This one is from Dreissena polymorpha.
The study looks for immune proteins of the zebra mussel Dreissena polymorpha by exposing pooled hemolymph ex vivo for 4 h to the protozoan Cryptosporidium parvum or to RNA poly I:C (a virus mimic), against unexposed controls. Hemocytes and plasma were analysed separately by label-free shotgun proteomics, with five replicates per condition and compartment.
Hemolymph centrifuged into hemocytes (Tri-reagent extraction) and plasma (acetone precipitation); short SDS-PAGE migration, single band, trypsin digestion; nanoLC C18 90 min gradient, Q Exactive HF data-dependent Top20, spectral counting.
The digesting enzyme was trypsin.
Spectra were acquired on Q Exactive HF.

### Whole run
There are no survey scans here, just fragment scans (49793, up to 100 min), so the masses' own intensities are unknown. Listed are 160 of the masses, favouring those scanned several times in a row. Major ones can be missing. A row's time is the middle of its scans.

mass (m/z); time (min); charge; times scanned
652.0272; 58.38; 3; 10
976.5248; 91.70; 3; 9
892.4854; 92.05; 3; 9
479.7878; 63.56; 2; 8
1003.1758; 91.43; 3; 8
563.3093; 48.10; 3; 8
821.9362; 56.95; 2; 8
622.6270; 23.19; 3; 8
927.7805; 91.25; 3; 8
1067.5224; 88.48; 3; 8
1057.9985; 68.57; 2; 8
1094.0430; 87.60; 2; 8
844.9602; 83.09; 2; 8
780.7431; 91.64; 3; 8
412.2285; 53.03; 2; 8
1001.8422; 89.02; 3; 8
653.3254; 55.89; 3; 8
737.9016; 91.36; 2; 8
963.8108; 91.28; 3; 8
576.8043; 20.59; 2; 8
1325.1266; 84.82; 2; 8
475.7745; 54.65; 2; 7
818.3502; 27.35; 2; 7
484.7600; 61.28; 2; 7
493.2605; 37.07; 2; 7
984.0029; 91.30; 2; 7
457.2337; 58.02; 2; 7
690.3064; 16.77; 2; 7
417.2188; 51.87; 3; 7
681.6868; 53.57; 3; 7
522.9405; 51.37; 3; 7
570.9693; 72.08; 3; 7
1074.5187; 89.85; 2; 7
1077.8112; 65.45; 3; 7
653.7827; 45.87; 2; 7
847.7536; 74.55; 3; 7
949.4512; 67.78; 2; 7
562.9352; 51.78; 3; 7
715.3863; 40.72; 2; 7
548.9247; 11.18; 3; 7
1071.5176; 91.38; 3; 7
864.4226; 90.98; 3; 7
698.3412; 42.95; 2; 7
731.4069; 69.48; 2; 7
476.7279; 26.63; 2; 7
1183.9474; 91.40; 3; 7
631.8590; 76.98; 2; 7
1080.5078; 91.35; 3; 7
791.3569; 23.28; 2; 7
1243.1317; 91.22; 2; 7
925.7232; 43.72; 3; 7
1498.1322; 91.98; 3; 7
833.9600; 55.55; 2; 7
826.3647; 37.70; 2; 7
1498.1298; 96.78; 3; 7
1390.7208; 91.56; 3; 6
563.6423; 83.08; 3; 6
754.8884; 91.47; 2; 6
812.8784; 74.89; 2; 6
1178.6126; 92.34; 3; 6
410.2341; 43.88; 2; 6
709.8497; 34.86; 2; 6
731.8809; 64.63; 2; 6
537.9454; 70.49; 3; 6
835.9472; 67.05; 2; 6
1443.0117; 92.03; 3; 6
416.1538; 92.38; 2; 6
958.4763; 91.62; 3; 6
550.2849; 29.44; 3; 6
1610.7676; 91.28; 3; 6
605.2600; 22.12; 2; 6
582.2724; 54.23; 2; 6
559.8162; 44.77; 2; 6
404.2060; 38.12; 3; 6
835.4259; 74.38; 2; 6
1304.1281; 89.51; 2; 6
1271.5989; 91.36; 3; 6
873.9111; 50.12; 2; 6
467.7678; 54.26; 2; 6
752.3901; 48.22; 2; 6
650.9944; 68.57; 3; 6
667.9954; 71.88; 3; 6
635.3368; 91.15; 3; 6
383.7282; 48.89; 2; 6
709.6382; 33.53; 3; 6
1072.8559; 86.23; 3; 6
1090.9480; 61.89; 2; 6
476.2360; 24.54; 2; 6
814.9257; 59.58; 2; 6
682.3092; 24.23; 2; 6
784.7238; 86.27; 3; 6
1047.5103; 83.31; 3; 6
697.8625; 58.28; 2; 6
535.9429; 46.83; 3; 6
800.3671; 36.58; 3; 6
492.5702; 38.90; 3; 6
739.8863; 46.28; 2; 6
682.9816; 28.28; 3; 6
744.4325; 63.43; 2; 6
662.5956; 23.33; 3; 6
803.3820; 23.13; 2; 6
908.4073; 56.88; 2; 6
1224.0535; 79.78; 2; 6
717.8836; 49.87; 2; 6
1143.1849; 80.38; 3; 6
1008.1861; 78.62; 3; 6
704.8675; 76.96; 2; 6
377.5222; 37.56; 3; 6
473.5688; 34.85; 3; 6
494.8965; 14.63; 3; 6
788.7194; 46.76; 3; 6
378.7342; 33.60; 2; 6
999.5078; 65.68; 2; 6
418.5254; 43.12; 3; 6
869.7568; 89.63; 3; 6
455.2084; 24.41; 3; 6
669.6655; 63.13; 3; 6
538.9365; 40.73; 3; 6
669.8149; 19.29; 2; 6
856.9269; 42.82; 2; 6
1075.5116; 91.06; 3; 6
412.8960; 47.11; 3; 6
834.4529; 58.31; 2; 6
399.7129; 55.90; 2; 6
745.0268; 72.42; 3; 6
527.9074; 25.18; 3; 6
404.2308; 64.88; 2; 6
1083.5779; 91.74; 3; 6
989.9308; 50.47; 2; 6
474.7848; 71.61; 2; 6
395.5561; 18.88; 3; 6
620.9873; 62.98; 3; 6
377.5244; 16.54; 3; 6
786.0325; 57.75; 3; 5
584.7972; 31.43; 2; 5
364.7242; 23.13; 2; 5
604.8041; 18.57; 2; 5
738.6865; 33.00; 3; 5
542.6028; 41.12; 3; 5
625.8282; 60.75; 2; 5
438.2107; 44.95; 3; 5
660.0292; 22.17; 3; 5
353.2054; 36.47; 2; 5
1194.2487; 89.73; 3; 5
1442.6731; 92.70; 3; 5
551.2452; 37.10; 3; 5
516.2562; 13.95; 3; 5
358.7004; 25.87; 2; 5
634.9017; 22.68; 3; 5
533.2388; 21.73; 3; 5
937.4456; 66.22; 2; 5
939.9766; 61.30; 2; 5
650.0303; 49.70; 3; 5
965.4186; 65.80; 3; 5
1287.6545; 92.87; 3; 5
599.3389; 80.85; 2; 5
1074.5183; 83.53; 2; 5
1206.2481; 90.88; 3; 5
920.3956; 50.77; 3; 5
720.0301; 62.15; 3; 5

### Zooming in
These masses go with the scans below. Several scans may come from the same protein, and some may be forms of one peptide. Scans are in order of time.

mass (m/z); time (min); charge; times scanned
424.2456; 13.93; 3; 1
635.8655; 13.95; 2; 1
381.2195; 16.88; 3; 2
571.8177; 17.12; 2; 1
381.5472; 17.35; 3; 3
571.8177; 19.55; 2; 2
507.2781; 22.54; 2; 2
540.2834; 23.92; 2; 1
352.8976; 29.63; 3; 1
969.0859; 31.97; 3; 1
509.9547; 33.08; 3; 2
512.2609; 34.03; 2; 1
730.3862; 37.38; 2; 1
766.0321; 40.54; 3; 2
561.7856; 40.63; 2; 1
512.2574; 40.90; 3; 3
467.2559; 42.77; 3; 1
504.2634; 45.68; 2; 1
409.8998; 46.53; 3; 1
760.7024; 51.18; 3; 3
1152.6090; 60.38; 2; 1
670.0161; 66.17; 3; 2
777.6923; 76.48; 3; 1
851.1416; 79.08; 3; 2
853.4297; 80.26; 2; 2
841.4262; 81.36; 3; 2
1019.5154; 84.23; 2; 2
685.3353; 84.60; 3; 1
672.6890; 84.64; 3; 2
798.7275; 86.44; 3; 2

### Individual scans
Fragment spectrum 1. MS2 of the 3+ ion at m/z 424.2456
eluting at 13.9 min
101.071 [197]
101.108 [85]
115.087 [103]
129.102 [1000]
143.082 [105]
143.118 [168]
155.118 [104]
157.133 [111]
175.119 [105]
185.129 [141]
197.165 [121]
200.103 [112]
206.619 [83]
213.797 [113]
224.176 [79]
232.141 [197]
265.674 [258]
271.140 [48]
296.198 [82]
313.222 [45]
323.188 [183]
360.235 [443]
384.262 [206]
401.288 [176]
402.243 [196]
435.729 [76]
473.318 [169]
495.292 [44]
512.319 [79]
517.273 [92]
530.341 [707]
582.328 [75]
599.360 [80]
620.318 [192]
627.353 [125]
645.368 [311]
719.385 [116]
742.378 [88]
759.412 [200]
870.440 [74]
Ions assigned: Q immonium 101.071, a1 101.108, internal AA-28 115.087, y1-18 129.102, internal AA 143.082, internal LA-28 157.133, internal LA 185.129, internal AQ 200.103, b2-18 224.176, y5^2 265.674, internal AAQ 271.140, b3-17 296.198, b3 313.222, y6^2 323.188, y3 360.235, b4 384.262, y8-17^2 435.729, y4 473.318, b5-17 495.292, b5 512.319, y5 530.341, y6 645.368, y7-17 742.378, y7 759.412, y8-17 870.440
Possible peptides:
1. KLAAQNN[Deamidated]GIGRK - confident
From: Uncharacterized protein (DPMN_117771, A0A9D4JPL9)

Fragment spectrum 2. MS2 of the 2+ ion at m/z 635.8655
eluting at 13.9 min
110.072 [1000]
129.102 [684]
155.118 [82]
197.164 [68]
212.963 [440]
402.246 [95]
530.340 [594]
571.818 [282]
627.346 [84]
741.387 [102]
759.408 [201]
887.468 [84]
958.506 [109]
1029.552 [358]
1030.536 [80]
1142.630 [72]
Ions assigned: y1-18 129.102, y5 530.340, y11^2 571.818, precursor-17^2 627.346, b7 741.387, y7 759.408, y8 887.468, y9 958.506, y10 1029.552, y11 1142.630
Possible peptides:
1. KLAAQNN[Deamidated]GIGRK - confident
From: Uncharacterized protein (DPMN_117771, A0A9D4JPL9)

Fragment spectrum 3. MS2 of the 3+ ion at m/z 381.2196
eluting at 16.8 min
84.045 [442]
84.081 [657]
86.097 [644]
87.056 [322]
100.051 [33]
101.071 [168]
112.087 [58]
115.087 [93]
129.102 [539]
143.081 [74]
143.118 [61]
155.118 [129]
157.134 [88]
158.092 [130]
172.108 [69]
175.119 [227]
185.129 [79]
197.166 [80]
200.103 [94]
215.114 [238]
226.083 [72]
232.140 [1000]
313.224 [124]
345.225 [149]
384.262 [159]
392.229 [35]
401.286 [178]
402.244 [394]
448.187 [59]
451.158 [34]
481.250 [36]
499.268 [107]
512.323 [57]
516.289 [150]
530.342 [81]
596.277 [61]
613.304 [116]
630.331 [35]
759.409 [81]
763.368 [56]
Compared with scan 1, the neutral mass is about 129.08 Da lighter. Shared peaks include that scan's b3, b4 and b5. Moved by the same mass: that scan's y6 to 516.289 (y5 here), y7 to 630.331 (y6 here).
Ions assigned: Q-17 immonium 84.045, K-17 immonium 84.081, L/I immonium 86.097, N immonium 87.056, Q immonium 101.071, R-17 immonium 112.087, internal AA-28 115.087, internal AA 143.081, internal LA-28 157.134, y1-17 158.092, internal AQ-28 172.108, y1 175.119, internal LA 185.129, internal AQ 200.103, y2-17 215.114, y2 232.140, b3 313.224, y3 345.225, b4 384.262, y4 402.244, y5-17 499.268, b5 512.323, y5 516.289, y6-17 613.304, y6 630.331
Possible peptides:
1. KLAAQNNGIGR - confident
From: Uncharacterized protein (DPMN_117771, A0A9D4JPL9)

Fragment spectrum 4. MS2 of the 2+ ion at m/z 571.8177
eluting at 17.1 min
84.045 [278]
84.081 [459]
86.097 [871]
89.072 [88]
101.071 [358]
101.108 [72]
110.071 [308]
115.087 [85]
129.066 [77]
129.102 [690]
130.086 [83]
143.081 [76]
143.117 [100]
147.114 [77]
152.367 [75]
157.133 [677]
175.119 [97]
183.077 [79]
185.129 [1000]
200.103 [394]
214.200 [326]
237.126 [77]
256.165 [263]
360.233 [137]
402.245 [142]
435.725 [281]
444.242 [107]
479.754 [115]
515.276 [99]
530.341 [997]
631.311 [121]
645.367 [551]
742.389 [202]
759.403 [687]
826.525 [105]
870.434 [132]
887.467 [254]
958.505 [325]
Against scan 1, the neutral mass is about 128.09 Da lighter. Shared peaks include that scan's y3, y5, y6 and y7. Shifted by that mass: scan 1's b3 to 185.129 (b2 here), b4 to 256.165 (b3 here).
Ions assigned: Q-17 immonium 84.045, K-17 immonium 84.081, L/I immonium 86.097, Q immonium 101.071, K immonium 101.108, internal AA-28 115.087, y1-18 129.102, y1-17 130.086, internal AA 143.081, y1 147.114, a2 157.133, b2 185.129, internal AQ 200.103, b3 256.165, y3 360.233, y8-17^2 435.725, y8^2 444.242, y9^2 479.754, y10^2 515.276, y5 530.341, y6 645.367, y7-17 742.389, y7 759.403, y8-17 870.434, y8 887.467, y9 958.505
Possible peptides:
1. LAAQNN[Deamidated]GIGRK - confident
From: Uncharacterized protein (DPMN_117771, A0A9D4JPL9)

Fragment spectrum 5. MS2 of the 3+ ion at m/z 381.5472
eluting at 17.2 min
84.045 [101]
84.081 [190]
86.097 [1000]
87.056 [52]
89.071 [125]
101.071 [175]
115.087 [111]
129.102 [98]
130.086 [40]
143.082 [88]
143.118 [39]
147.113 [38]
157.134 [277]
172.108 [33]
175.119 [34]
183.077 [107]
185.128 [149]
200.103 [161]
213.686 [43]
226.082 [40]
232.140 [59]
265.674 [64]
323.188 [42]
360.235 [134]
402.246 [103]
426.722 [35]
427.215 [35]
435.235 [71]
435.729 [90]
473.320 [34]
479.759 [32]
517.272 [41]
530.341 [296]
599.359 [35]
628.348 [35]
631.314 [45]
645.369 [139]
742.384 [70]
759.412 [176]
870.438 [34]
Same neutral mass as scan 4, in a different charge state and at about the same time. Shared peaks include that scan's b2, y1, y3, y5, y6, y7 and y9^2.
Ions assigned: Q-17 immonium 84.045, K-17 immonium 84.081, L/I immonium 86.097, N immonium 87.056, Q immonium 101.071, internal AA-28 115.087, y1-18 129.102, y1-17 130.086, internal AA 143.082, y1 147.113, a2 157.134, y3-17^2 172.108, b2 185.128, internal AQ 200.103, y5^2 265.674, y6^2 323.188, y3 360.235, y8-17^2 435.729, y4 473.320, y9^2 479.759, y5 530.341, y6-17 628.348, y6 645.369, y7-17 742.384, y7 759.412, y8-17 870.438
Possible peptides:
1. LAAQNN[Deamidated]GIGRK - confident
From: Uncharacterized protein (DPMN_117771, A0A9D4JPL9)

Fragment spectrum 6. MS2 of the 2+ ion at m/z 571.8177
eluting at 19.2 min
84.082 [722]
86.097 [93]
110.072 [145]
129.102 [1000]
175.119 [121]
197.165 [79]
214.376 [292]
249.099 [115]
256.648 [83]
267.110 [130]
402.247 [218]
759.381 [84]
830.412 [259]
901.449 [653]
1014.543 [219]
Compared with scan 2, this peptide measures about 128.10 Da lighter. Moved by the same mass: that scan's y5 to 402.247 (y4 here), y8 to 759.381 (y7 here), y9 to 830.412 (y8 here), y10 to 901.449 (y9 here), y11 to 1014.543 (y10 here).
Ions assigned: K-17 immonium 84.082, L/I immonium 86.097, y1 175.119, y4 402.247, y7 759.381, y8 830.412, y9 901.449, y10 1014.543
Possible peptides:
1. KLAAQNN[Deamidated]GIGR - probable
From: Uncharacterized protein (DPMN_117771, A0A9D4JPL9)

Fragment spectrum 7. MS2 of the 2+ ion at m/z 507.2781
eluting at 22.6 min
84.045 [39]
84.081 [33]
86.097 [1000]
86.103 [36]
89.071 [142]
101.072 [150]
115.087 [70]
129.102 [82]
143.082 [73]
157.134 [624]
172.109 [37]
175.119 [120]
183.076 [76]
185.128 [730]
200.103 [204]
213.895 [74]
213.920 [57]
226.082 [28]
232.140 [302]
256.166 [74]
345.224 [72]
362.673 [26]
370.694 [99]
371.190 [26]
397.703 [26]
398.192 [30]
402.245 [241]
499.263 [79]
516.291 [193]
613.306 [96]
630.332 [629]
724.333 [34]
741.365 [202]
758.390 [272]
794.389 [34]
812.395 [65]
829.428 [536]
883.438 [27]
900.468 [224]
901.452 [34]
Compared with scan 3, the neutral mass is about 128.10 Da lighter. Recurring here: that scan's y1, y2, y3, y4, y5 and y6. Shifted by that mass: scan 3's b3 to 185.128 (b2 here), b4 to 256.166 (b3 here).
Ions assigned: Q-17 immonium 84.045, L/I immonium 86.097, Q immonium 101.072, internal AA-28 115.087, internal AA 143.082, a2 157.134, internal AQ-28 172.109, y1 175.119, b2 185.128, internal AQ 200.103, y2 232.140, b3 256.166, y3 345.224, y7-17^2 371.190, y4 402.245, y5-17 499.263, y5 516.291, y6-17 613.306, y6 630.332, y7-17 741.365, y7 758.390, y8-17 812.395, y8 829.428, y9-17 883.438, y9 900.468
Possible peptides:
1. LAAQNNGIGR - confident
From: Uncharacterized protein (DPMN_117771, A0A9D4JPL9)

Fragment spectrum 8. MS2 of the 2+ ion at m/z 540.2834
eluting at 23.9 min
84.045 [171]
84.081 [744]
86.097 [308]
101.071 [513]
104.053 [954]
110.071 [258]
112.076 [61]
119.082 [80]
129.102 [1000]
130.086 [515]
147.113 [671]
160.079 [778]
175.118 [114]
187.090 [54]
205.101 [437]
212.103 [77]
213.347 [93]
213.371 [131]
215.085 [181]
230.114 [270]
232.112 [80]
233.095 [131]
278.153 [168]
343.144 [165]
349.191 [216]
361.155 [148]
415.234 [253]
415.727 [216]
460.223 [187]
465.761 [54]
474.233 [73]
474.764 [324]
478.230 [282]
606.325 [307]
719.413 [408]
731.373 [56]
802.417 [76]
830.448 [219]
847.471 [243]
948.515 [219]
Ions assigned: E-18 immonium 84.045, K-17 immonium 84.081, L/I immonium 86.097, Q immonium 101.071, M immonium 104.053, y1-18 129.102, y1-17 130.086, y1 147.113, a2 205.101, internal TQ-18 212.103, b2-18 215.085, internal TQ 230.114, b2 233.095, y2 278.153, b3-18 343.144, y3 349.191, b3 361.155, y7-18^2 415.234, y7-17^2 415.727, y4-18 460.223, y8-18^2 465.761, b4 474.233, y8^2 474.764, y4 478.230, y5 606.325, y6 719.413, b6 731.373, b7 802.417, y7-17 830.448, y7 847.471, y8 948.515
Possible peptides:
1. MTQLKEAMK - confident
From: Uncharacterized protein (DPMN_117771, A0A9D4JPL9)

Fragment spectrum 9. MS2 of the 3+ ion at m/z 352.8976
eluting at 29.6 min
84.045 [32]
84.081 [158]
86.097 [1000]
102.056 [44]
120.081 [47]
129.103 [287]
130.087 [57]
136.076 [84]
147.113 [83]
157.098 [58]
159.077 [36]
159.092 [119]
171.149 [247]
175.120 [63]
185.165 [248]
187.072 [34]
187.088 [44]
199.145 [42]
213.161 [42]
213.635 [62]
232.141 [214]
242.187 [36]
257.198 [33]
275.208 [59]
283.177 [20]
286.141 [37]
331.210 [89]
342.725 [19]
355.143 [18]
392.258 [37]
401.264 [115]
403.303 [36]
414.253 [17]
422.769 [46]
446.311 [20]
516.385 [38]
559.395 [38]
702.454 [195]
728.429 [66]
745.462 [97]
Ions assigned: E-18 immonium 84.045, K-17 immonium 84.081, L/I immonium 86.097, E immonium 102.056, y1-18 129.103, y1-17 130.087, y1 147.113, internal VG 157.098, internal GE-28 159.077, internal VV-28 171.149, a2 185.165, internal GE 187.072, internal VV 199.145, b2 213.161, y2-18 257.198, y2 275.208, internal VGE 286.141, y7-17^2 414.253, y7^2 422.769, y3 446.311, y4 559.395, y6-17 728.429, y6 745.462
Possible peptides:
1. IVVGEIK[Carbamyl]KK - probable
From: Uncharacterized protein (DPMN_117771, A0A9D4JPL9)

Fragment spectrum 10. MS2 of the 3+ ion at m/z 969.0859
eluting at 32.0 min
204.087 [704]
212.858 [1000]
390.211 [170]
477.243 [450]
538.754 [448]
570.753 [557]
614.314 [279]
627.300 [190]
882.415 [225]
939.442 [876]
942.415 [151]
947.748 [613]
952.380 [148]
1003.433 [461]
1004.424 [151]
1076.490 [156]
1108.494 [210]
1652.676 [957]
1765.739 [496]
Ions assigned: y3 390.211, y4 477.243, y10-64^2 538.754, y10^2 570.753, y11^2 627.300, y8-64 882.415, y9-64 939.442, y9 1003.433, b10 1108.494, b15 1652.676, b16 1765.739
Possible peptides:
1. RSGIAEYSEDNAEDDLHGGM[Oxidation]QHSQSR - probable
From: Uncharacterized protein (DPMN_117771, A0A9D4JPL9)

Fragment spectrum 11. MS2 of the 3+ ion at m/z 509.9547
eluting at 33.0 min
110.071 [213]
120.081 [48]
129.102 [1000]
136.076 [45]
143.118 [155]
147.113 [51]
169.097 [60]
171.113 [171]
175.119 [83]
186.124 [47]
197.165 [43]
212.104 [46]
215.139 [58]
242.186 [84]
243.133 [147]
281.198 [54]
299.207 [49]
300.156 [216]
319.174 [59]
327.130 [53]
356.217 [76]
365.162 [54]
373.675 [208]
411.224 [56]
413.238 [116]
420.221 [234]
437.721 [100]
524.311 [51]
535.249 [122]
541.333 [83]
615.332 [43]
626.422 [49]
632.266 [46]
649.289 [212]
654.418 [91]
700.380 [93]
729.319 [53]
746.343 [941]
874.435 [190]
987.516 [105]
Ions assigned: internal GI-28 143.118, b2-17 169.097, internal GI 171.113, y1 175.119, b2 186.124, internal PN 212.104, internal IE-28 215.139, internal LK 242.186, internal IE 243.133, b3-18 281.198, b3 299.207, internal GIE 300.156, y3 319.174, internal PND 327.130, internal IEL 356.217, y7-17^2 365.162, y7^2 373.675, b4-17 411.224, internal GIEL 413.238, y4 420.221, y8^2 437.721, b5-17 524.311, y5 535.249, b5 541.333, y11^2 615.332, a6 626.422, y6-17 632.266, y6 649.289, b6 654.418, y13^2 700.380, y7-17 729.319, y7 746.343, y8 874.435, y9 987.516
Possible peptides:
1. KGIELLKPNDTSGR - confident
From: Uncharacterized protein (DPMN_117771, A0A9D4JPL9)

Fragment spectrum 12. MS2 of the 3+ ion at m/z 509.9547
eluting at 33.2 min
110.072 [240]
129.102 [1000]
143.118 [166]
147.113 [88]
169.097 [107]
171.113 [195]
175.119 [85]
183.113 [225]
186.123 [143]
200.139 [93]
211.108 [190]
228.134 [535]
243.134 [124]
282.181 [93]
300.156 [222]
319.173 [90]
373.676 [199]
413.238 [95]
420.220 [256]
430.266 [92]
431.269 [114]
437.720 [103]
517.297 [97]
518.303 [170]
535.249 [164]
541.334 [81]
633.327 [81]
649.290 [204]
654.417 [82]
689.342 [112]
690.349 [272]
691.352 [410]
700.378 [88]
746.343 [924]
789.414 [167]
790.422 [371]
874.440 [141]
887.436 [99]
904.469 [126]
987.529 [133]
The same precursor as scan 11 and at about the same time. Recurring here: scan 11's y5, y6, y7, y7^2, y8, y8^2, y9 and y13^2.
Ions assigned: b2-17 169.097, y1 175.119, b2 186.123, b3-17 282.181, internal GIE 300.156, y3 319.173, y7^2 373.676, internal GIEL 413.238, y4 420.220, y8^2 437.720, y5 535.249, b5 541.334, y6 649.290, b6 654.417, y13^2 700.378, y7 746.343, y8 874.440, y9 987.529
Possible peptides:
1. KGIELLKPNDTSGR - confident
From: Uncharacterized protein (DPMN_117771, A0A9D4JPL9)

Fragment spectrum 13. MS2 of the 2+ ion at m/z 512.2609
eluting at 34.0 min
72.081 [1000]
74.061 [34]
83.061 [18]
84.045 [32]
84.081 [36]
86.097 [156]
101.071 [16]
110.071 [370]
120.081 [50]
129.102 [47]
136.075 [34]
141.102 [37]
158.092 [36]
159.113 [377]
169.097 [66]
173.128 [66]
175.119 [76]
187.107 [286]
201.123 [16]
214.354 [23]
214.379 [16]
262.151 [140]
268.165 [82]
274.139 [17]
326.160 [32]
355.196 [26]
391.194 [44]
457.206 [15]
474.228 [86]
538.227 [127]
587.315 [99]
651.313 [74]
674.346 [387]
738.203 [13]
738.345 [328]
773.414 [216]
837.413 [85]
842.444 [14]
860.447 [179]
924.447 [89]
Ions assigned: V immonium 72.081, E-18 immonium 84.045, L/I immonium 86.097, y1-17 158.092, a2 159.113, b2-18 169.097, internal SI-28 173.128, y1 175.119, b2 187.107, internal SI 201.123, y2 262.151, b3-18 268.165, internal SVS 274.139, y5^2 326.160, b4-18 355.196, y3 391.194, y4-64 474.228, y4 538.227, y5-64 587.315, y5 651.313, y6-64 674.346, y6 738.345, y7-64 773.414, y7 837.413, y8-64 860.447, y8 924.447
Possible peptides:
1. VSVSIM[Oxidation]ESR - confident
From: Uncharacterized protein (DPMN_117771, A0A9D4JPL9)

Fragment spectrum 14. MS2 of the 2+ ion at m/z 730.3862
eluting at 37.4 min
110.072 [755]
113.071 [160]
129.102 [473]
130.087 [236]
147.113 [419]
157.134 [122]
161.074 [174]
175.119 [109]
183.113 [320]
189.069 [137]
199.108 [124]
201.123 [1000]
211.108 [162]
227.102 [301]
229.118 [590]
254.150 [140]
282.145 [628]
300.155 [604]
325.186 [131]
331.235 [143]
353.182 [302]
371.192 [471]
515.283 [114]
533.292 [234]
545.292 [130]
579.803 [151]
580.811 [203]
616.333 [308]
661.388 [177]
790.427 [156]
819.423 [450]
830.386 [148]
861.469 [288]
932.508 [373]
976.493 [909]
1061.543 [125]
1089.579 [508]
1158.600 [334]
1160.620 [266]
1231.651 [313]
Ions assigned: y1-18 129.102, y1-17 130.087, y1 147.113, a2 201.123, b2-18 211.108, b2 229.118, b3-18 282.145, b3 300.155, y3 331.235, b4-18 353.182, b4 371.192, y5-18 515.283, y5 533.292, y10^2 545.292, y11^2 580.811, y12^2 616.333, y6 661.388, y7 790.427, y8 861.469, y9 976.493, y10 1089.579, y11 1160.620, y12 1231.651
Possible peptides:
1. EVAAIDAEKSDALK - confident
From: Uncharacterized protein (DPMN_117771, A0A9D4JPL9)

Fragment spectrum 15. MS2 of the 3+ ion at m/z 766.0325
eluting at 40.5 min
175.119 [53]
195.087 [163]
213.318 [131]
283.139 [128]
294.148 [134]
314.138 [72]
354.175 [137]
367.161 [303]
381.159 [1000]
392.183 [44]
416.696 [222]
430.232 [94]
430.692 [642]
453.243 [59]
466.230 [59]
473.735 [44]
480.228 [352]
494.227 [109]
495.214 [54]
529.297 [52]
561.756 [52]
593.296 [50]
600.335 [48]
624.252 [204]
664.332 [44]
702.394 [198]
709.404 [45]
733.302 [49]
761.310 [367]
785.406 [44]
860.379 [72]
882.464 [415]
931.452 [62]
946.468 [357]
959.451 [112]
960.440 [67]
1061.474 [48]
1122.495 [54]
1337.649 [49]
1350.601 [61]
Ions assigned: b2 195.087, internal PGQ 283.139, y2 294.148, b3-18 314.138, internal PGQA 354.175, b6^2 381.159, internal YID 392.183, y8-17^2 416.696, y4-64 430.232, b7^2 430.692, internal PGQAV 453.243, y9^2 473.735, b8^2 480.228, y4 494.227, b4 495.214, y5-64 529.297, b9^2 561.756, y5 593.296, y6-64 600.335, b5 624.252, y6 664.332, b6 761.310, b7 860.379, y9-64 882.464, a8 931.452, y9 946.468, b8 959.451, y12 1337.649
Possible peptides:
1. HGHYEHVVYIDPGQAVAEM[Oxidation]K - confident
From: Uncharacterized protein (DPMN_117771, A0A9D4JPL9)

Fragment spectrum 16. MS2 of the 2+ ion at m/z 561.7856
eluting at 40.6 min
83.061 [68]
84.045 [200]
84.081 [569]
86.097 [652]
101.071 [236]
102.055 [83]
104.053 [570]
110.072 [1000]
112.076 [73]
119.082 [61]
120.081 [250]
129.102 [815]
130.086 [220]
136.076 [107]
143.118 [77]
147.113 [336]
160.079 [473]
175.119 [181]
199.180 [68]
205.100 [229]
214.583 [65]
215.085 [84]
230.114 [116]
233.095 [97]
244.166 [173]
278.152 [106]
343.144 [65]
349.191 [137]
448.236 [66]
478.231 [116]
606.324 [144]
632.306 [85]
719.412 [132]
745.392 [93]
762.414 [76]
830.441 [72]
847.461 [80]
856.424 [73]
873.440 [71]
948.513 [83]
Ions assigned: no ion series assigned
Possible peptides: no reliable match

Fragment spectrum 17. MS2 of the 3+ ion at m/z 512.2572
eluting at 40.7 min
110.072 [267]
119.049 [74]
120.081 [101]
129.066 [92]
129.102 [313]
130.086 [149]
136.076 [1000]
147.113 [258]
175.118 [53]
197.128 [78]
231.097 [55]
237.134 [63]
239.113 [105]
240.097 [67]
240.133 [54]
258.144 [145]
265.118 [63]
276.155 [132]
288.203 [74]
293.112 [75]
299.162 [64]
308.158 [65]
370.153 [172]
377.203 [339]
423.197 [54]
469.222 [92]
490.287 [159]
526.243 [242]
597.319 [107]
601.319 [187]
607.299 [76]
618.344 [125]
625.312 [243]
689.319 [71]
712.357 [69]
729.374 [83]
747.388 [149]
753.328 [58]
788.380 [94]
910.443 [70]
Ions assigned: H immonium 110.072, y1-18 129.102, y1-17 130.086, Y immonium 136.076, y1 147.113, internal TE 231.097, y4-17^2 237.134, internal TH 239.113, y2-18 258.144, internal YE-28 265.118, y2 276.155, internal YE 293.112, b3 370.153, y3 377.203, b4 469.222, y4 490.287, b5 526.243, a6 597.319, y5-17 601.319, b6-18 607.299, y5 618.344, b6 625.312, y6-18 729.374, y6 747.388, b7 788.380, y7 910.443
Possible peptides:
1. MTHVGVYEQITEK - confident
From: Uncharacterized protein (DPMN_117771, A0A9D4JPL9)

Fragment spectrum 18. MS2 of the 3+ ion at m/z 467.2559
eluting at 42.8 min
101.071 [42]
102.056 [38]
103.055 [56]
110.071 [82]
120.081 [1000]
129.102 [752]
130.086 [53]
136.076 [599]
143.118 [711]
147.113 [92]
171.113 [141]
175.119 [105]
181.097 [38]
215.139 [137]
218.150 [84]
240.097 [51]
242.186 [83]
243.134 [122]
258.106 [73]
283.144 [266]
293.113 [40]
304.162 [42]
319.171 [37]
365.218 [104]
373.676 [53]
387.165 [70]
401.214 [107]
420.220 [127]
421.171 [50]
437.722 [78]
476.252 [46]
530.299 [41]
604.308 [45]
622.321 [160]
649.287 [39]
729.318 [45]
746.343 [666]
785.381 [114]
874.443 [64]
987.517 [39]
Relative to scan 11, this peptide measures about 128.10 Da lighter. Shared peaks include that scan's y3, y4, y6, y7, y7^2, y8, y8^2 and y9. Shifted by that mass: that scan's b3 to 171.113 (b2 here).
Ions assigned: E immonium 102.056, a2 143.118, b2 171.113, y1 175.119, y3 319.171, y7^2 373.676, y4 420.220, y8^2 437.722, y6 649.287, y7-17 729.318, y7 746.343, y8 874.443, y9 987.517
Possible peptides:
1. GIELLKPNDTSGR - confident
From: Uncharacterized protein (DPMN_117771, A0A9D4JPL9)

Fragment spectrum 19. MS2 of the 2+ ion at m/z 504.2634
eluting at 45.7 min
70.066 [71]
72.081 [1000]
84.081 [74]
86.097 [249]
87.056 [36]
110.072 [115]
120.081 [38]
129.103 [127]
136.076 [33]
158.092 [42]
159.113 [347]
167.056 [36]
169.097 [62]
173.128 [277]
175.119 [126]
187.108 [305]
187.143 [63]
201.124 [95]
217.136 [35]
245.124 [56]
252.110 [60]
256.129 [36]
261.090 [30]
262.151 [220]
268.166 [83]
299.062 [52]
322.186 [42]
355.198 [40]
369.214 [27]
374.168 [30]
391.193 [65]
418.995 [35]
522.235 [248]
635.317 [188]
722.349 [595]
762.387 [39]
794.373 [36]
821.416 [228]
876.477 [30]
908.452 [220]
Relative to scan 13, the neutral mass is about 16.00 Da lighter. The peaks in common include scan 13's b2, y1, y2 and y3. Moved by the same mass: that scan's y4 to 522.235, y5 to 635.317, y6 to 722.349, y7 to 821.416, y8 to 908.452.
Ions assigned: V immonium 72.081, L/I immonium 86.097, y1-17 158.092, a2 159.113, b2-18 169.097, internal SI-28 173.128, y1 175.119, b2 187.108, internal SI 201.124, y2-17 245.124, internal ME 261.090, y2 262.151, b3-18 268.166, b4-18 355.198, y3-17 374.168, y3 391.193, y4 522.235, y5 635.317, y6 722.349, y7 821.416, y8 908.452
Possible peptides:
1. VSVSIMESR - confident
From: Uncharacterized protein (DPMN_117771, A0A9D4JPL9)

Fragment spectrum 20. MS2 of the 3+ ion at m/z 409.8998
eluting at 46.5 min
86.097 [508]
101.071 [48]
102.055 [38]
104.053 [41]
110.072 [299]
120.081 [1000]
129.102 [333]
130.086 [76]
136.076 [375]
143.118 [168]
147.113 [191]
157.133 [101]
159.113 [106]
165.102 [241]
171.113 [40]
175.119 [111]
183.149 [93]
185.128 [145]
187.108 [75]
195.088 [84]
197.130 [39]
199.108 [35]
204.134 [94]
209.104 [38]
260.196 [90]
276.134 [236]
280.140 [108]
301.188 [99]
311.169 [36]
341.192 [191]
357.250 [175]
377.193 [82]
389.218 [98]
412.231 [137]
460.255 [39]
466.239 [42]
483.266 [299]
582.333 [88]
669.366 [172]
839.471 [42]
Ions assigned: L/I immonium 86.097, Q immonium 101.071, H immonium 110.072, F immonium 120.081, y1-18 129.102, y1-17 130.086, internal AV-28 143.118, y1 147.113, internal LA-28 157.133, internal AV 171.113, internal LA 185.128, y2-17 187.108, internal HG 195.088, y2 204.134, internal AH 209.104, b2 276.134, internal AAH 280.140, y3 341.192, b3 389.218, y4 412.231, b4 460.255, y5-17 466.239, y5 483.266, y6 582.333, y7 669.366, y9 839.471
Possible peptides:
1. FQLAVSVAAHGK - confident
From: Uncharacterized protein (DPMN_117771, A0A9D4JPL9)

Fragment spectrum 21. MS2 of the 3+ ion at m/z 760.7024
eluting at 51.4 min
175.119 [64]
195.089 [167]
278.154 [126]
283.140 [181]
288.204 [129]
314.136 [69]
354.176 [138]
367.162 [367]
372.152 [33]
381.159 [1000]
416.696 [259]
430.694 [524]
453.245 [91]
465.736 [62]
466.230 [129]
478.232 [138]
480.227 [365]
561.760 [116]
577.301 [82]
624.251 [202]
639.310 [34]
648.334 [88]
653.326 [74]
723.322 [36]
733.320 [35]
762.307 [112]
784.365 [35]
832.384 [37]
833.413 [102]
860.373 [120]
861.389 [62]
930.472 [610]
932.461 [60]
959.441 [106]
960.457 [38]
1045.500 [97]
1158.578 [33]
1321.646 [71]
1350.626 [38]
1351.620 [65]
Compared with scan 15, this peptide measures about 15.99 Da lighter. Shared peaks include that scan's b2, b5, b6^2, b7, b7^2, b8, b8^2 and b9^2. Shifted by that mass: scan 15's y2 to 278.154, y4 to 478.232, y5 to 577.301, y6 to 648.334, y9 to 930.472.
Ions assigned: b2 195.089, y2 278.154, internal PGQ 283.140, b3-18 314.136, internal PGQA 354.176, b6-18^2 372.152, b6^2 381.159, b7^2 430.694, internal PGQAV 453.245, y9^2 465.736, y4 478.232, b8^2 480.227, b9^2 561.760, y5 577.301, b5 624.251, y6 648.334, a7 832.384, y8 833.413, b7 860.373, y9 930.472, b8 959.441, y10 1045.500, y11 1158.578, y12 1321.646, b11 1350.626
Possible peptides:
1. HGHYEHVVYIDPGQAVAEMK - confident
From: Uncharacterized protein (DPMN_117771, A0A9D4JPL9)

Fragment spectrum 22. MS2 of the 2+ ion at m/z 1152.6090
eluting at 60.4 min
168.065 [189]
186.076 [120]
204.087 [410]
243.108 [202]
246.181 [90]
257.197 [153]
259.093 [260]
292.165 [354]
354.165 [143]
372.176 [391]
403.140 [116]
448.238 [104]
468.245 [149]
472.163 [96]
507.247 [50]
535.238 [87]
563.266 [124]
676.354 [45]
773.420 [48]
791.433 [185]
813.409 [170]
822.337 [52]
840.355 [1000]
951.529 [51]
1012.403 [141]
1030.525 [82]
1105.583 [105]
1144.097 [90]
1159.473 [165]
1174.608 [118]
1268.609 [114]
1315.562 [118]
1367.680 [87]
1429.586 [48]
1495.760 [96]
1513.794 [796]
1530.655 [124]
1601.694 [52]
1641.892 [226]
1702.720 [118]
Ions assigned: y2 246.181, internal KK 257.197, b2 259.093, internal YK 292.165, b3-18 354.165, b3 372.176, y4 448.238, a4 507.247, b4 535.238, y5 563.266, y6 676.354, b6-18 773.420, b6 791.433, y7 813.409, precursor-17^2 1144.097, y10 1174.608, y13-18 1495.760, y13 1513.794, y14 1641.892
Possible peptides:
1. EELYKKPEITFLHIDSDVK - confident
From: Uncharacterized protein (DPMN_117771, A0A9D4JPL9)

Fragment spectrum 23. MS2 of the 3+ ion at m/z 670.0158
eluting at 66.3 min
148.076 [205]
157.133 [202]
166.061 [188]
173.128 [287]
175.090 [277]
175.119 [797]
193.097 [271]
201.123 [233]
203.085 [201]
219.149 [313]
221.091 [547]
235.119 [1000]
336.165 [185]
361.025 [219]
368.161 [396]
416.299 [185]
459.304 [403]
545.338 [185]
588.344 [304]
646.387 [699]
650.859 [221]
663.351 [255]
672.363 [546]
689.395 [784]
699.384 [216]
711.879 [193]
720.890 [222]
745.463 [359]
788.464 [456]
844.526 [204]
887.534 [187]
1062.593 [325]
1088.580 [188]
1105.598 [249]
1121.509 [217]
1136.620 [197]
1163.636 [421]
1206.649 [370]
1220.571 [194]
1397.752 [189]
Ions assigned: internal VT-28 173.128, y1 175.119, a2 193.097, internal VT 201.123, b2-18 203.085, b2 221.091, internal PH 235.119, internal TPH 336.165, b3 368.161, y3 459.304, y4 588.344, y11-18^2 663.351, y11^2 672.363, y5 689.395, y12-18^2 711.879, y12^2 720.890, y6 788.464, y7 887.534, y9-17 1088.580, y9 1105.598, b10 1121.509, y10 1206.649, b11 1220.571
Possible peptides:
1. YGFVTPHTSMVVTELK[Carbamyl]R - probable
From: Uncharacterized protein (DPMN_117771, A0A9D4JPL9)

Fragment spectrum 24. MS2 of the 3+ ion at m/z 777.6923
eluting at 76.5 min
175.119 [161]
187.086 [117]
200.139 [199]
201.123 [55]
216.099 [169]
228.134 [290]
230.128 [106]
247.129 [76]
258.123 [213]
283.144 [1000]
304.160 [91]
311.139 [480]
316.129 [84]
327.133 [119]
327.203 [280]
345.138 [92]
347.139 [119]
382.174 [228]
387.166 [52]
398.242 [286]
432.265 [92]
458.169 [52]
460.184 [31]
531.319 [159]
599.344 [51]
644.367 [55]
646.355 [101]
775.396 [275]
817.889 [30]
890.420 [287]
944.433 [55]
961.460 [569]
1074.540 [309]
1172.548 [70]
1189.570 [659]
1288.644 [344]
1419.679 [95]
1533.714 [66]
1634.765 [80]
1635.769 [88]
Ions assigned: y1 175.119, internal TN 216.099, internal AW-28 230.128, internal AW 258.123, a2 283.144, y2 304.160, b2 311.139, internal WE 316.129, internal ETN-18 327.133, internal ETN 345.138, internal TNM 347.139, b3 382.174, internal AWE 387.166, internal NMVD 460.184, y4 531.319, y5 646.355, y6 775.396, y14^2 817.889, y7 890.420, y8-17 944.433, y8 961.460, y9 1074.540, y10-17 1172.548, y10 1189.570, y11 1288.644, y12 1419.679, y13 1533.714, y14 1634.765, y14 isotope 1635.769
Possible peptides:
1. FYAWETNMVDIADEDVKER - confident
From: Uncharacterized protein (DPMN_117771, A0A9D4JPL9)

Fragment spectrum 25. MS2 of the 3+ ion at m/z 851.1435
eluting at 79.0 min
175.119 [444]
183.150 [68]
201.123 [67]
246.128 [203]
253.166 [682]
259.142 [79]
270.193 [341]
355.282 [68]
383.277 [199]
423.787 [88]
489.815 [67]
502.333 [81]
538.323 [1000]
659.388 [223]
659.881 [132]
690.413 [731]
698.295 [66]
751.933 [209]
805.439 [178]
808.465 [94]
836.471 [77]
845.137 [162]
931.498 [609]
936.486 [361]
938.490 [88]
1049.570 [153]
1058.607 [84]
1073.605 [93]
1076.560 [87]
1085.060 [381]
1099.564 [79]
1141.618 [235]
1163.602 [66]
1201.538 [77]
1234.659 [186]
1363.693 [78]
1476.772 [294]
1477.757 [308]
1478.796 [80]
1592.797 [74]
Ions assigned: y1 175.119, internal LS 201.123, b2-17 253.166, y2-17 259.142, b2 270.193, a3 355.282, b3 383.277, b7^2 423.787, b9^2 538.323, b11^2 659.388, y6 690.413, b13^2 751.933, y7 805.439, b14^2 808.465, precursor-18^3 845.137, b16^2 931.498, y8 936.486, y9 1049.570, b9-17 1058.607, y19-17^2 1076.560, y19^2 1085.060, y20^2 1141.618, y10 1163.602, y11 1234.659, y12 1363.693, y13 1476.772
Possible peptides:
1. LRIPPLRNDIEANIMDLSTITR - confident
From: Uncharacterized protein (DPMN_117771, A0A9D4JPL9)

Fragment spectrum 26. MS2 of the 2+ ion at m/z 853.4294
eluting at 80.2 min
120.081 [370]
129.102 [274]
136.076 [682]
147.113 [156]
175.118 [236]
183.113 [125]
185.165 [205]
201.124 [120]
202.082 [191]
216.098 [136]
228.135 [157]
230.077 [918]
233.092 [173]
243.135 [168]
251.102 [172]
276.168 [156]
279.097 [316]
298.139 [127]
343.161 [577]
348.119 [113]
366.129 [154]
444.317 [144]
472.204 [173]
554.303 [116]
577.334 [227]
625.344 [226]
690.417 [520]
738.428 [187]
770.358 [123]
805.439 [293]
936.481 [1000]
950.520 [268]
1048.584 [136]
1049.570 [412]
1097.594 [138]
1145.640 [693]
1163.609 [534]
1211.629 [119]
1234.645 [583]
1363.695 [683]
Relative to scan 25, this peptide measures about 845.56 Da lighter. Recurring here: that scan's y1, y6, y7, y8, y9, y10, y11 and y12.
Ions assigned: y1 175.118, internal LS-18 183.113, internal LS 201.124, a2 202.082, internal NI 228.135, b2 230.077, internal IE 243.135, y2 276.168, b3 343.161, b4 472.204, y5 577.334, y6 690.417, b7 770.358, y7 805.439, y8 936.481, y9 1049.570, y10 1163.609, y11 1234.645, y12 1363.695
Possible peptides:
1. NDIEANIMDLSTITR - confident
From: Uncharacterized protein (DPMN_117771, A0A9D4JPL9)

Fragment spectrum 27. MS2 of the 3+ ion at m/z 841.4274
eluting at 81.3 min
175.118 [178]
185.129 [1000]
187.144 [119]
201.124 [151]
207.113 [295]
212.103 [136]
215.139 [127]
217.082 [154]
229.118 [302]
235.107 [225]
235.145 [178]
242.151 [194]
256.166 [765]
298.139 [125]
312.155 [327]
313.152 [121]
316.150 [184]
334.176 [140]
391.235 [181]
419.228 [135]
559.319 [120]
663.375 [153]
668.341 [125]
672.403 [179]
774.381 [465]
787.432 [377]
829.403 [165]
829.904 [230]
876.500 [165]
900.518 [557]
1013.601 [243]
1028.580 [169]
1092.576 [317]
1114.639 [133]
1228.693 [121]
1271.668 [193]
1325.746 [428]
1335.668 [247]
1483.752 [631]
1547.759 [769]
Ions assigned: b2 185.129, internal TL-28 187.144, internal AY-28 207.113, internal TL 215.139, internal DT 217.082, internal AY 235.107, internal LQ 242.151, b3 256.166, internal VDT-18 298.139, internal VDT 316.150, internal AYV 334.176, a4 391.235, b4 419.228, y11^2 668.341, y13^2 774.381, y14-18^2 829.403, y14-17^2 829.904, y7 876.500, y9-64 1028.580, y9 1092.576, y11-64 1271.668, y11 1335.668, y13-64 1483.752, y13 1547.759
Possible peptides:
1. ALAYVDTLQPDGWTDIEM[Oxidation]ALRK - probable
From: Uncharacterized protein (DPMN_117771, A0A9D4JPL9)
Probable co-eluting peptide: VEEPNTLIDLALAER/2 at m/z 841.95, with y1 175.118, b2 229.118, y5 559.319, y6 672.403, y7 787.432, y8 900.518, y9 1013.601, y11 1228.693, y12 1325.746

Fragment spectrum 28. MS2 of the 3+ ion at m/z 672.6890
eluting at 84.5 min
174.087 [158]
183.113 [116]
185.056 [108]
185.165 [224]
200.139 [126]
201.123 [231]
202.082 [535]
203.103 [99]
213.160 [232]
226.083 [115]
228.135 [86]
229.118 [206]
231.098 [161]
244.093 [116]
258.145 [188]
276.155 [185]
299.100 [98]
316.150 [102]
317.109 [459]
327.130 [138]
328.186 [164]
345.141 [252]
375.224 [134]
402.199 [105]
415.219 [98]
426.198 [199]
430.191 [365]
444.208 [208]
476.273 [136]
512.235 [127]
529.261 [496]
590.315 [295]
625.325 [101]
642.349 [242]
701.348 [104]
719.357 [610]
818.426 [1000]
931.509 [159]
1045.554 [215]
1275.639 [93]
Ions assigned: a2 174.087, internal VT-18 183.113, b2-17 185.056, internal IV-28 185.165, internal NI-28 200.139, internal VT 201.123, b2 202.082, internal TE-28 203.103, internal IV 213.160, internal EN-18 226.083, internal NI 228.135, internal DI 229.118, internal TE 231.098, internal EN 244.093, y2-18 258.145, y2 276.155, b3-18 299.100, internal SDI 316.150, b3 317.109, internal TEN-18 327.130, internal DIV 328.186, internal TEN 345.141, y3 375.224, a4 402.199, internal SDIV 415.219, b4 430.191, internal VTEN 444.208, y4 476.273, b5-17 512.235, b5 529.261, y5 590.315, b6-17 625.325, b6 642.349, y6-18 701.348, y6 719.357, y7 818.426, y8 931.509, y9 1045.554, y11 1275.639
Possible peptides:
1. NSDIVIVTENIVENTVEK - confident
From: Uncharacterized protein (DPMN_117771, A0A9D4JPL9)

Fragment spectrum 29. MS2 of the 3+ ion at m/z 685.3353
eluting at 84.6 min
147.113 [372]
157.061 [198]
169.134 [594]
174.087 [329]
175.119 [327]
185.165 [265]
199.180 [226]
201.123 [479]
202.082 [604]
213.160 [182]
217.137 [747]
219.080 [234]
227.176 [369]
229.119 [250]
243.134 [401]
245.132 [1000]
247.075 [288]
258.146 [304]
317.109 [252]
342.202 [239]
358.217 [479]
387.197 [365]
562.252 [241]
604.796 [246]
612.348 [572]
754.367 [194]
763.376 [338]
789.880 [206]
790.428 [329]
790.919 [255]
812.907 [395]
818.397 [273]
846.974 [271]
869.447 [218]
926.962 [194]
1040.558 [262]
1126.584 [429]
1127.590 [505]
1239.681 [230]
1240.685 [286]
Ions assigned: y1 147.113, a2 174.087, b2 202.082, y2-18 258.146, b3 317.109, internal IVE 342.202, y13-18^2 754.367, y13^2 763.376, y14^2 812.907, y15^2 869.447, y16^2 926.962
Possible peptides:
1. NSDIVIVTENIVENTVEK and a calcium ion in place of two protons (+37.947 Da), position not fixed by the fragments - unlikely
From: Uncharacterized protein (DPMN_117771, A0A9D4JPL9), if the peptide is right

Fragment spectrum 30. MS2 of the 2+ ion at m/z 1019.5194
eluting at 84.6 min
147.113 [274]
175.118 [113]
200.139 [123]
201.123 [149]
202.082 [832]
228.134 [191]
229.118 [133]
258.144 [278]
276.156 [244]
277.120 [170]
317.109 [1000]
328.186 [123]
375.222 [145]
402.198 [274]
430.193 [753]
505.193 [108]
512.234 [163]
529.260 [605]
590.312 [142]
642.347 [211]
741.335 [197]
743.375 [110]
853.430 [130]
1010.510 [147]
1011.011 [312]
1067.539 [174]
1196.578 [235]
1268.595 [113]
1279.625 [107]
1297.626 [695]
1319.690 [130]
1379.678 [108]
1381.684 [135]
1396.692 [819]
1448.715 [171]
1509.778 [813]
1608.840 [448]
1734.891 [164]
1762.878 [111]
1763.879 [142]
Relative to scan 28, the neutral mass is about 21.98 Da heavier. Recurring here: that scan's b2, b3, b4, b5, b6, y2, y3 and y5. Shifted by that mass: scan 28's y6 to 741.335, y9 to 1067.539, y11 to 1297.626.
Ions assigned: y1 147.113, internal NI-28 200.139, internal VT 201.123, b2 202.082, internal NI 228.134, internal DI 229.118, y2-18 258.144, y2 276.156, b3 317.109, internal DIV 328.186, y3 375.222, a4 402.198, b4 430.193, b5-17 512.234, b5 529.260, y5 590.312, b6 642.347, y6 741.335, precursor-18^2 1010.510, precursor-17^2 1011.011, y9 1067.539, y10 1196.578, y11-18 1279.625, y11 1297.626, y12-17 1379.678, y12 1396.692, b13 1448.715, y13 1509.778, y14 1608.840, a16 1734.891, b16 1762.878, b16 isotope 1763.879
Possible peptides:
1. NSDIVIVTENIVENTVEK and a sodium ion in place of a proton (+21.982 Da), position not fixed by the fragments - probable
From: Uncharacterized protein (DPMN_117771, A0A9D4JPL9)

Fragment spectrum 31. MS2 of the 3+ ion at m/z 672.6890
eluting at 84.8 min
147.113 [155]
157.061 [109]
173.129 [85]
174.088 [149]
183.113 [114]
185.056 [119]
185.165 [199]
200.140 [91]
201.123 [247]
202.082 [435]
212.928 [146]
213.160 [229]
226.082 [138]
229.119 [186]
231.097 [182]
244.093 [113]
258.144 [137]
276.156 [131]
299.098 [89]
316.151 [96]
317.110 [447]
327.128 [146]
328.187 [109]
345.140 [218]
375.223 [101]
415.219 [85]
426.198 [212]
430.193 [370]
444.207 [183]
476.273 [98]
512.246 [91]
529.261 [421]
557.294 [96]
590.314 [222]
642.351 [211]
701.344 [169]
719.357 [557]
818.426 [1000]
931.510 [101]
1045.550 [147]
The same precursor as scan 28 and at about the same time. Shared peaks include scan 28's y2, y3, y4, y5, y6, y7, y8 and y9.
Ions assigned: y1 147.113, internal VT-28 173.129, a2 174.088, internal VT-18 183.113, b2-17 185.056, internal IV-28 185.165, internal VT 201.123, b2 202.082, internal IV 213.160, internal EN-18 226.082, internal DI 229.119, internal TE 231.097, internal EN 244.093, y2-18 258.144, y2 276.156, b3-18 299.098, internal SDI 316.151, b3 317.110, internal TEN-18 327.128, internal DIV 328.187, internal TEN 345.140, y3 375.223, internal SDIV 415.219, b4 430.193, internal VTEN 444.207, y4 476.273, b5 529.261, y5 590.314, b6 642.351, y6-18 701.344, y6 719.357, y7 818.426, y8 931.510, y9 1045.550
Possible peptides:
1. NSDIVIVTENIVENTVEK - confident
From: Uncharacterized protein (DPMN_117771, A0A9D4JPL9)

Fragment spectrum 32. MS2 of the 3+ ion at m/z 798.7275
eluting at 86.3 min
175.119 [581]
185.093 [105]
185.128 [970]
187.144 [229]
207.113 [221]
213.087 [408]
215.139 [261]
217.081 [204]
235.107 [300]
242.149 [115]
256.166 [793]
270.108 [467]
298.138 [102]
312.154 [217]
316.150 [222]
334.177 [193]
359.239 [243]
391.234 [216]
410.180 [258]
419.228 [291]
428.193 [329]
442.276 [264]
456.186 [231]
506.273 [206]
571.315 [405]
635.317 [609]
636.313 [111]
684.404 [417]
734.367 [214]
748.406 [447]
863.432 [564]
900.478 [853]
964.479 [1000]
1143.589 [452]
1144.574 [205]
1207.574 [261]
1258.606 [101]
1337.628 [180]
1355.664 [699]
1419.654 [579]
Against scan 27, the neutral mass is about 128.10 Da lighter. Recurring here: that scan's b2, b3 and b4. Moved by the same mass: that scan's y7 to 748.406 (y6 here), y9 to 964.479 (y8 here), y11 to 1207.574 (y10 here), y13 to 1419.654 (y12 here).
Ions assigned: y1 175.119, internal PD-28 185.093, b2 185.128, internal TL-28 187.144, internal AY-28 207.113, internal PD 213.087, internal TL 215.139, internal DT 217.081, internal AY 235.107, internal LQ 242.149, b3 256.166, internal PDG 270.108, internal VDT-18 298.138, internal VDT 316.150, internal AYV 334.177, y3 359.239, a4 391.234, b4 419.228, y4-64 442.276, internal PDGW 456.186, y4 506.273, y5-64 571.315, y5 635.317, y6-64 684.404, b7 734.367, y6 748.406, y7 863.432, y8-64 900.478, y8 964.479, y10 1207.574, y11-64 1258.606, y12-64 1355.664, y12 1419.654
Possible peptides:
1. ALAYVDTLQPDGWTDIEM[Oxidation]ALR - confident
From: Uncharacterized protein (DPMN_117771, A0A9D4JPL9)

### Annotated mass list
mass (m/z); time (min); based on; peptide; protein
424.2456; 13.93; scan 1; KLAAQNN[Deamidated]GIGRK; Uncharacterized protein (A0A9D4JPL9)
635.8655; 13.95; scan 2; KLAAQNN[Deamidated]GIGRK; Uncharacterized protein (A0A9D4JPL9)
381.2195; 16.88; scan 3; KLAAQNNGIGR; Uncharacterized protein (A0A9D4JPL9)
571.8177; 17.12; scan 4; LAAQNN[Deamidated]GIGRK; Uncharacterized protein (A0A9D4JPL9)
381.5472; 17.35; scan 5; LAAQNN[Deamidated]GIGRK; Uncharacterized protein (A0A9D4JPL9)
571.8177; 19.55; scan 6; KLAAQNN[Deamidated]GIGR; Uncharacterized protein (A0A9D4JPL9)
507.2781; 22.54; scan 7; LAAQNNGIGR; Uncharacterized protein (A0A9D4JPL9)
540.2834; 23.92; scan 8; MTQLKEAMK; Uncharacterized protein (A0A9D4JPL9)
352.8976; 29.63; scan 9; IVVGEIK[Carbamyl]KK; Uncharacterized protein (A0A9D4JPL9)
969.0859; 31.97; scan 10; RSGIAEYSEDNAEDDLHGGM[Oxidation]QHSQSR; Uncharacterized protein (A0A9D4JPL9)
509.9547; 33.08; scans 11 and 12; KGIELLKPNDTSGR; Uncharacterized protein (A0A9D4JPL9)
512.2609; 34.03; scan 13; VSVSIM[Oxidation]ESR; Uncharacterized protein (A0A9D4JPL9)
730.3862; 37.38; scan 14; EVAAIDAEKSDALK; Uncharacterized protein (A0A9D4JPL9)
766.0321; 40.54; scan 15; HGHYEHVVYIDPGQAVAEM[Oxidation]K; Uncharacterized protein (A0A9D4JPL9)
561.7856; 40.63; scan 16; unlabelled; -
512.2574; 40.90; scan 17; MTHVGVYEQITEK; Uncharacterized protein (A0A9D4JPL9)
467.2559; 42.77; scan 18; GIELLKPNDTSGR; Uncharacterized protein (A0A9D4JPL9)
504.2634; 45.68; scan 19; VSVSIMESR; Uncharacterized protein (A0A9D4JPL9)
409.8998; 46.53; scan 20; FQLAVSVAAHGK; Uncharacterized protein (A0A9D4JPL9)
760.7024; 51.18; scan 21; HGHYEHVVYIDPGQAVAEMK; Uncharacterized protein (A0A9D4JPL9)
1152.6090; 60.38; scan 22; EELYKKPEITFLHIDSDVK; Uncharacterized protein (A0A9D4JPL9)
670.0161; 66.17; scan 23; YGFVTPHTSMVVTELK[Carbamyl]R; Uncharacterized protein (A0A9D4JPL9)
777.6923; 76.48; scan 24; FYAWETNMVDIADEDVKER; Uncharacterized protein (A0A9D4JPL9)
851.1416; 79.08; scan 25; LRIPPLRNDIEANIMDLSTITR; Uncharacterized protein (A0A9D4JPL9)
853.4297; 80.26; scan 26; NDIEANIMDLSTITR; Uncharacterized protein (A0A9D4JPL9)
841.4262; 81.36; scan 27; ALAYVDTLQPDGWTDIEM[Oxidation]ALRK; Uncharacterized protein (A0A9D4JPL9)
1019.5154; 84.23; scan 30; NSDIVIVTENIVENTVEK plus a sodium ion in place of a proton (+21.982 Da), site not determined; Uncharacterized protein (A0A9D4JPL9)
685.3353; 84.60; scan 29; NSDIVIVTENIVENTVEK with a calcium ion in place of two protons (+37.947 Da); the site is not settled (only a guess); Uncharacterized protein (A0A9D4JPL9), if the peptide is right
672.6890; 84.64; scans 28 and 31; NSDIVIVTENIVENTVEK; Uncharacterized protein (A0A9D4JPL9)
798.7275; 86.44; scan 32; ALAYVDTLQPDGWTDIEM[Oxidation]ALR; Uncharacterized protein (A0A9D4JPL9)

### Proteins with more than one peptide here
- Scans 1, 2, 3, 4, 5, 6, 7, 8, 9, 10, 11, 12, 13, 14, 15, 17, 18, 19, 20, 21, 22, 23, 24, 25, 26, 27, 28, 30, 31 and 32: 22 peptides of Uncharacterized protein (DPMN_117771, A0A9D4JPL9). These scans cover residues 23-41, 86-94, 124-135, 150-178, 183-204, 289-297, 318-371, 426-437, 520-550, 564-577 and 587-629 of its 884 residues. Scan 29 may belong here too.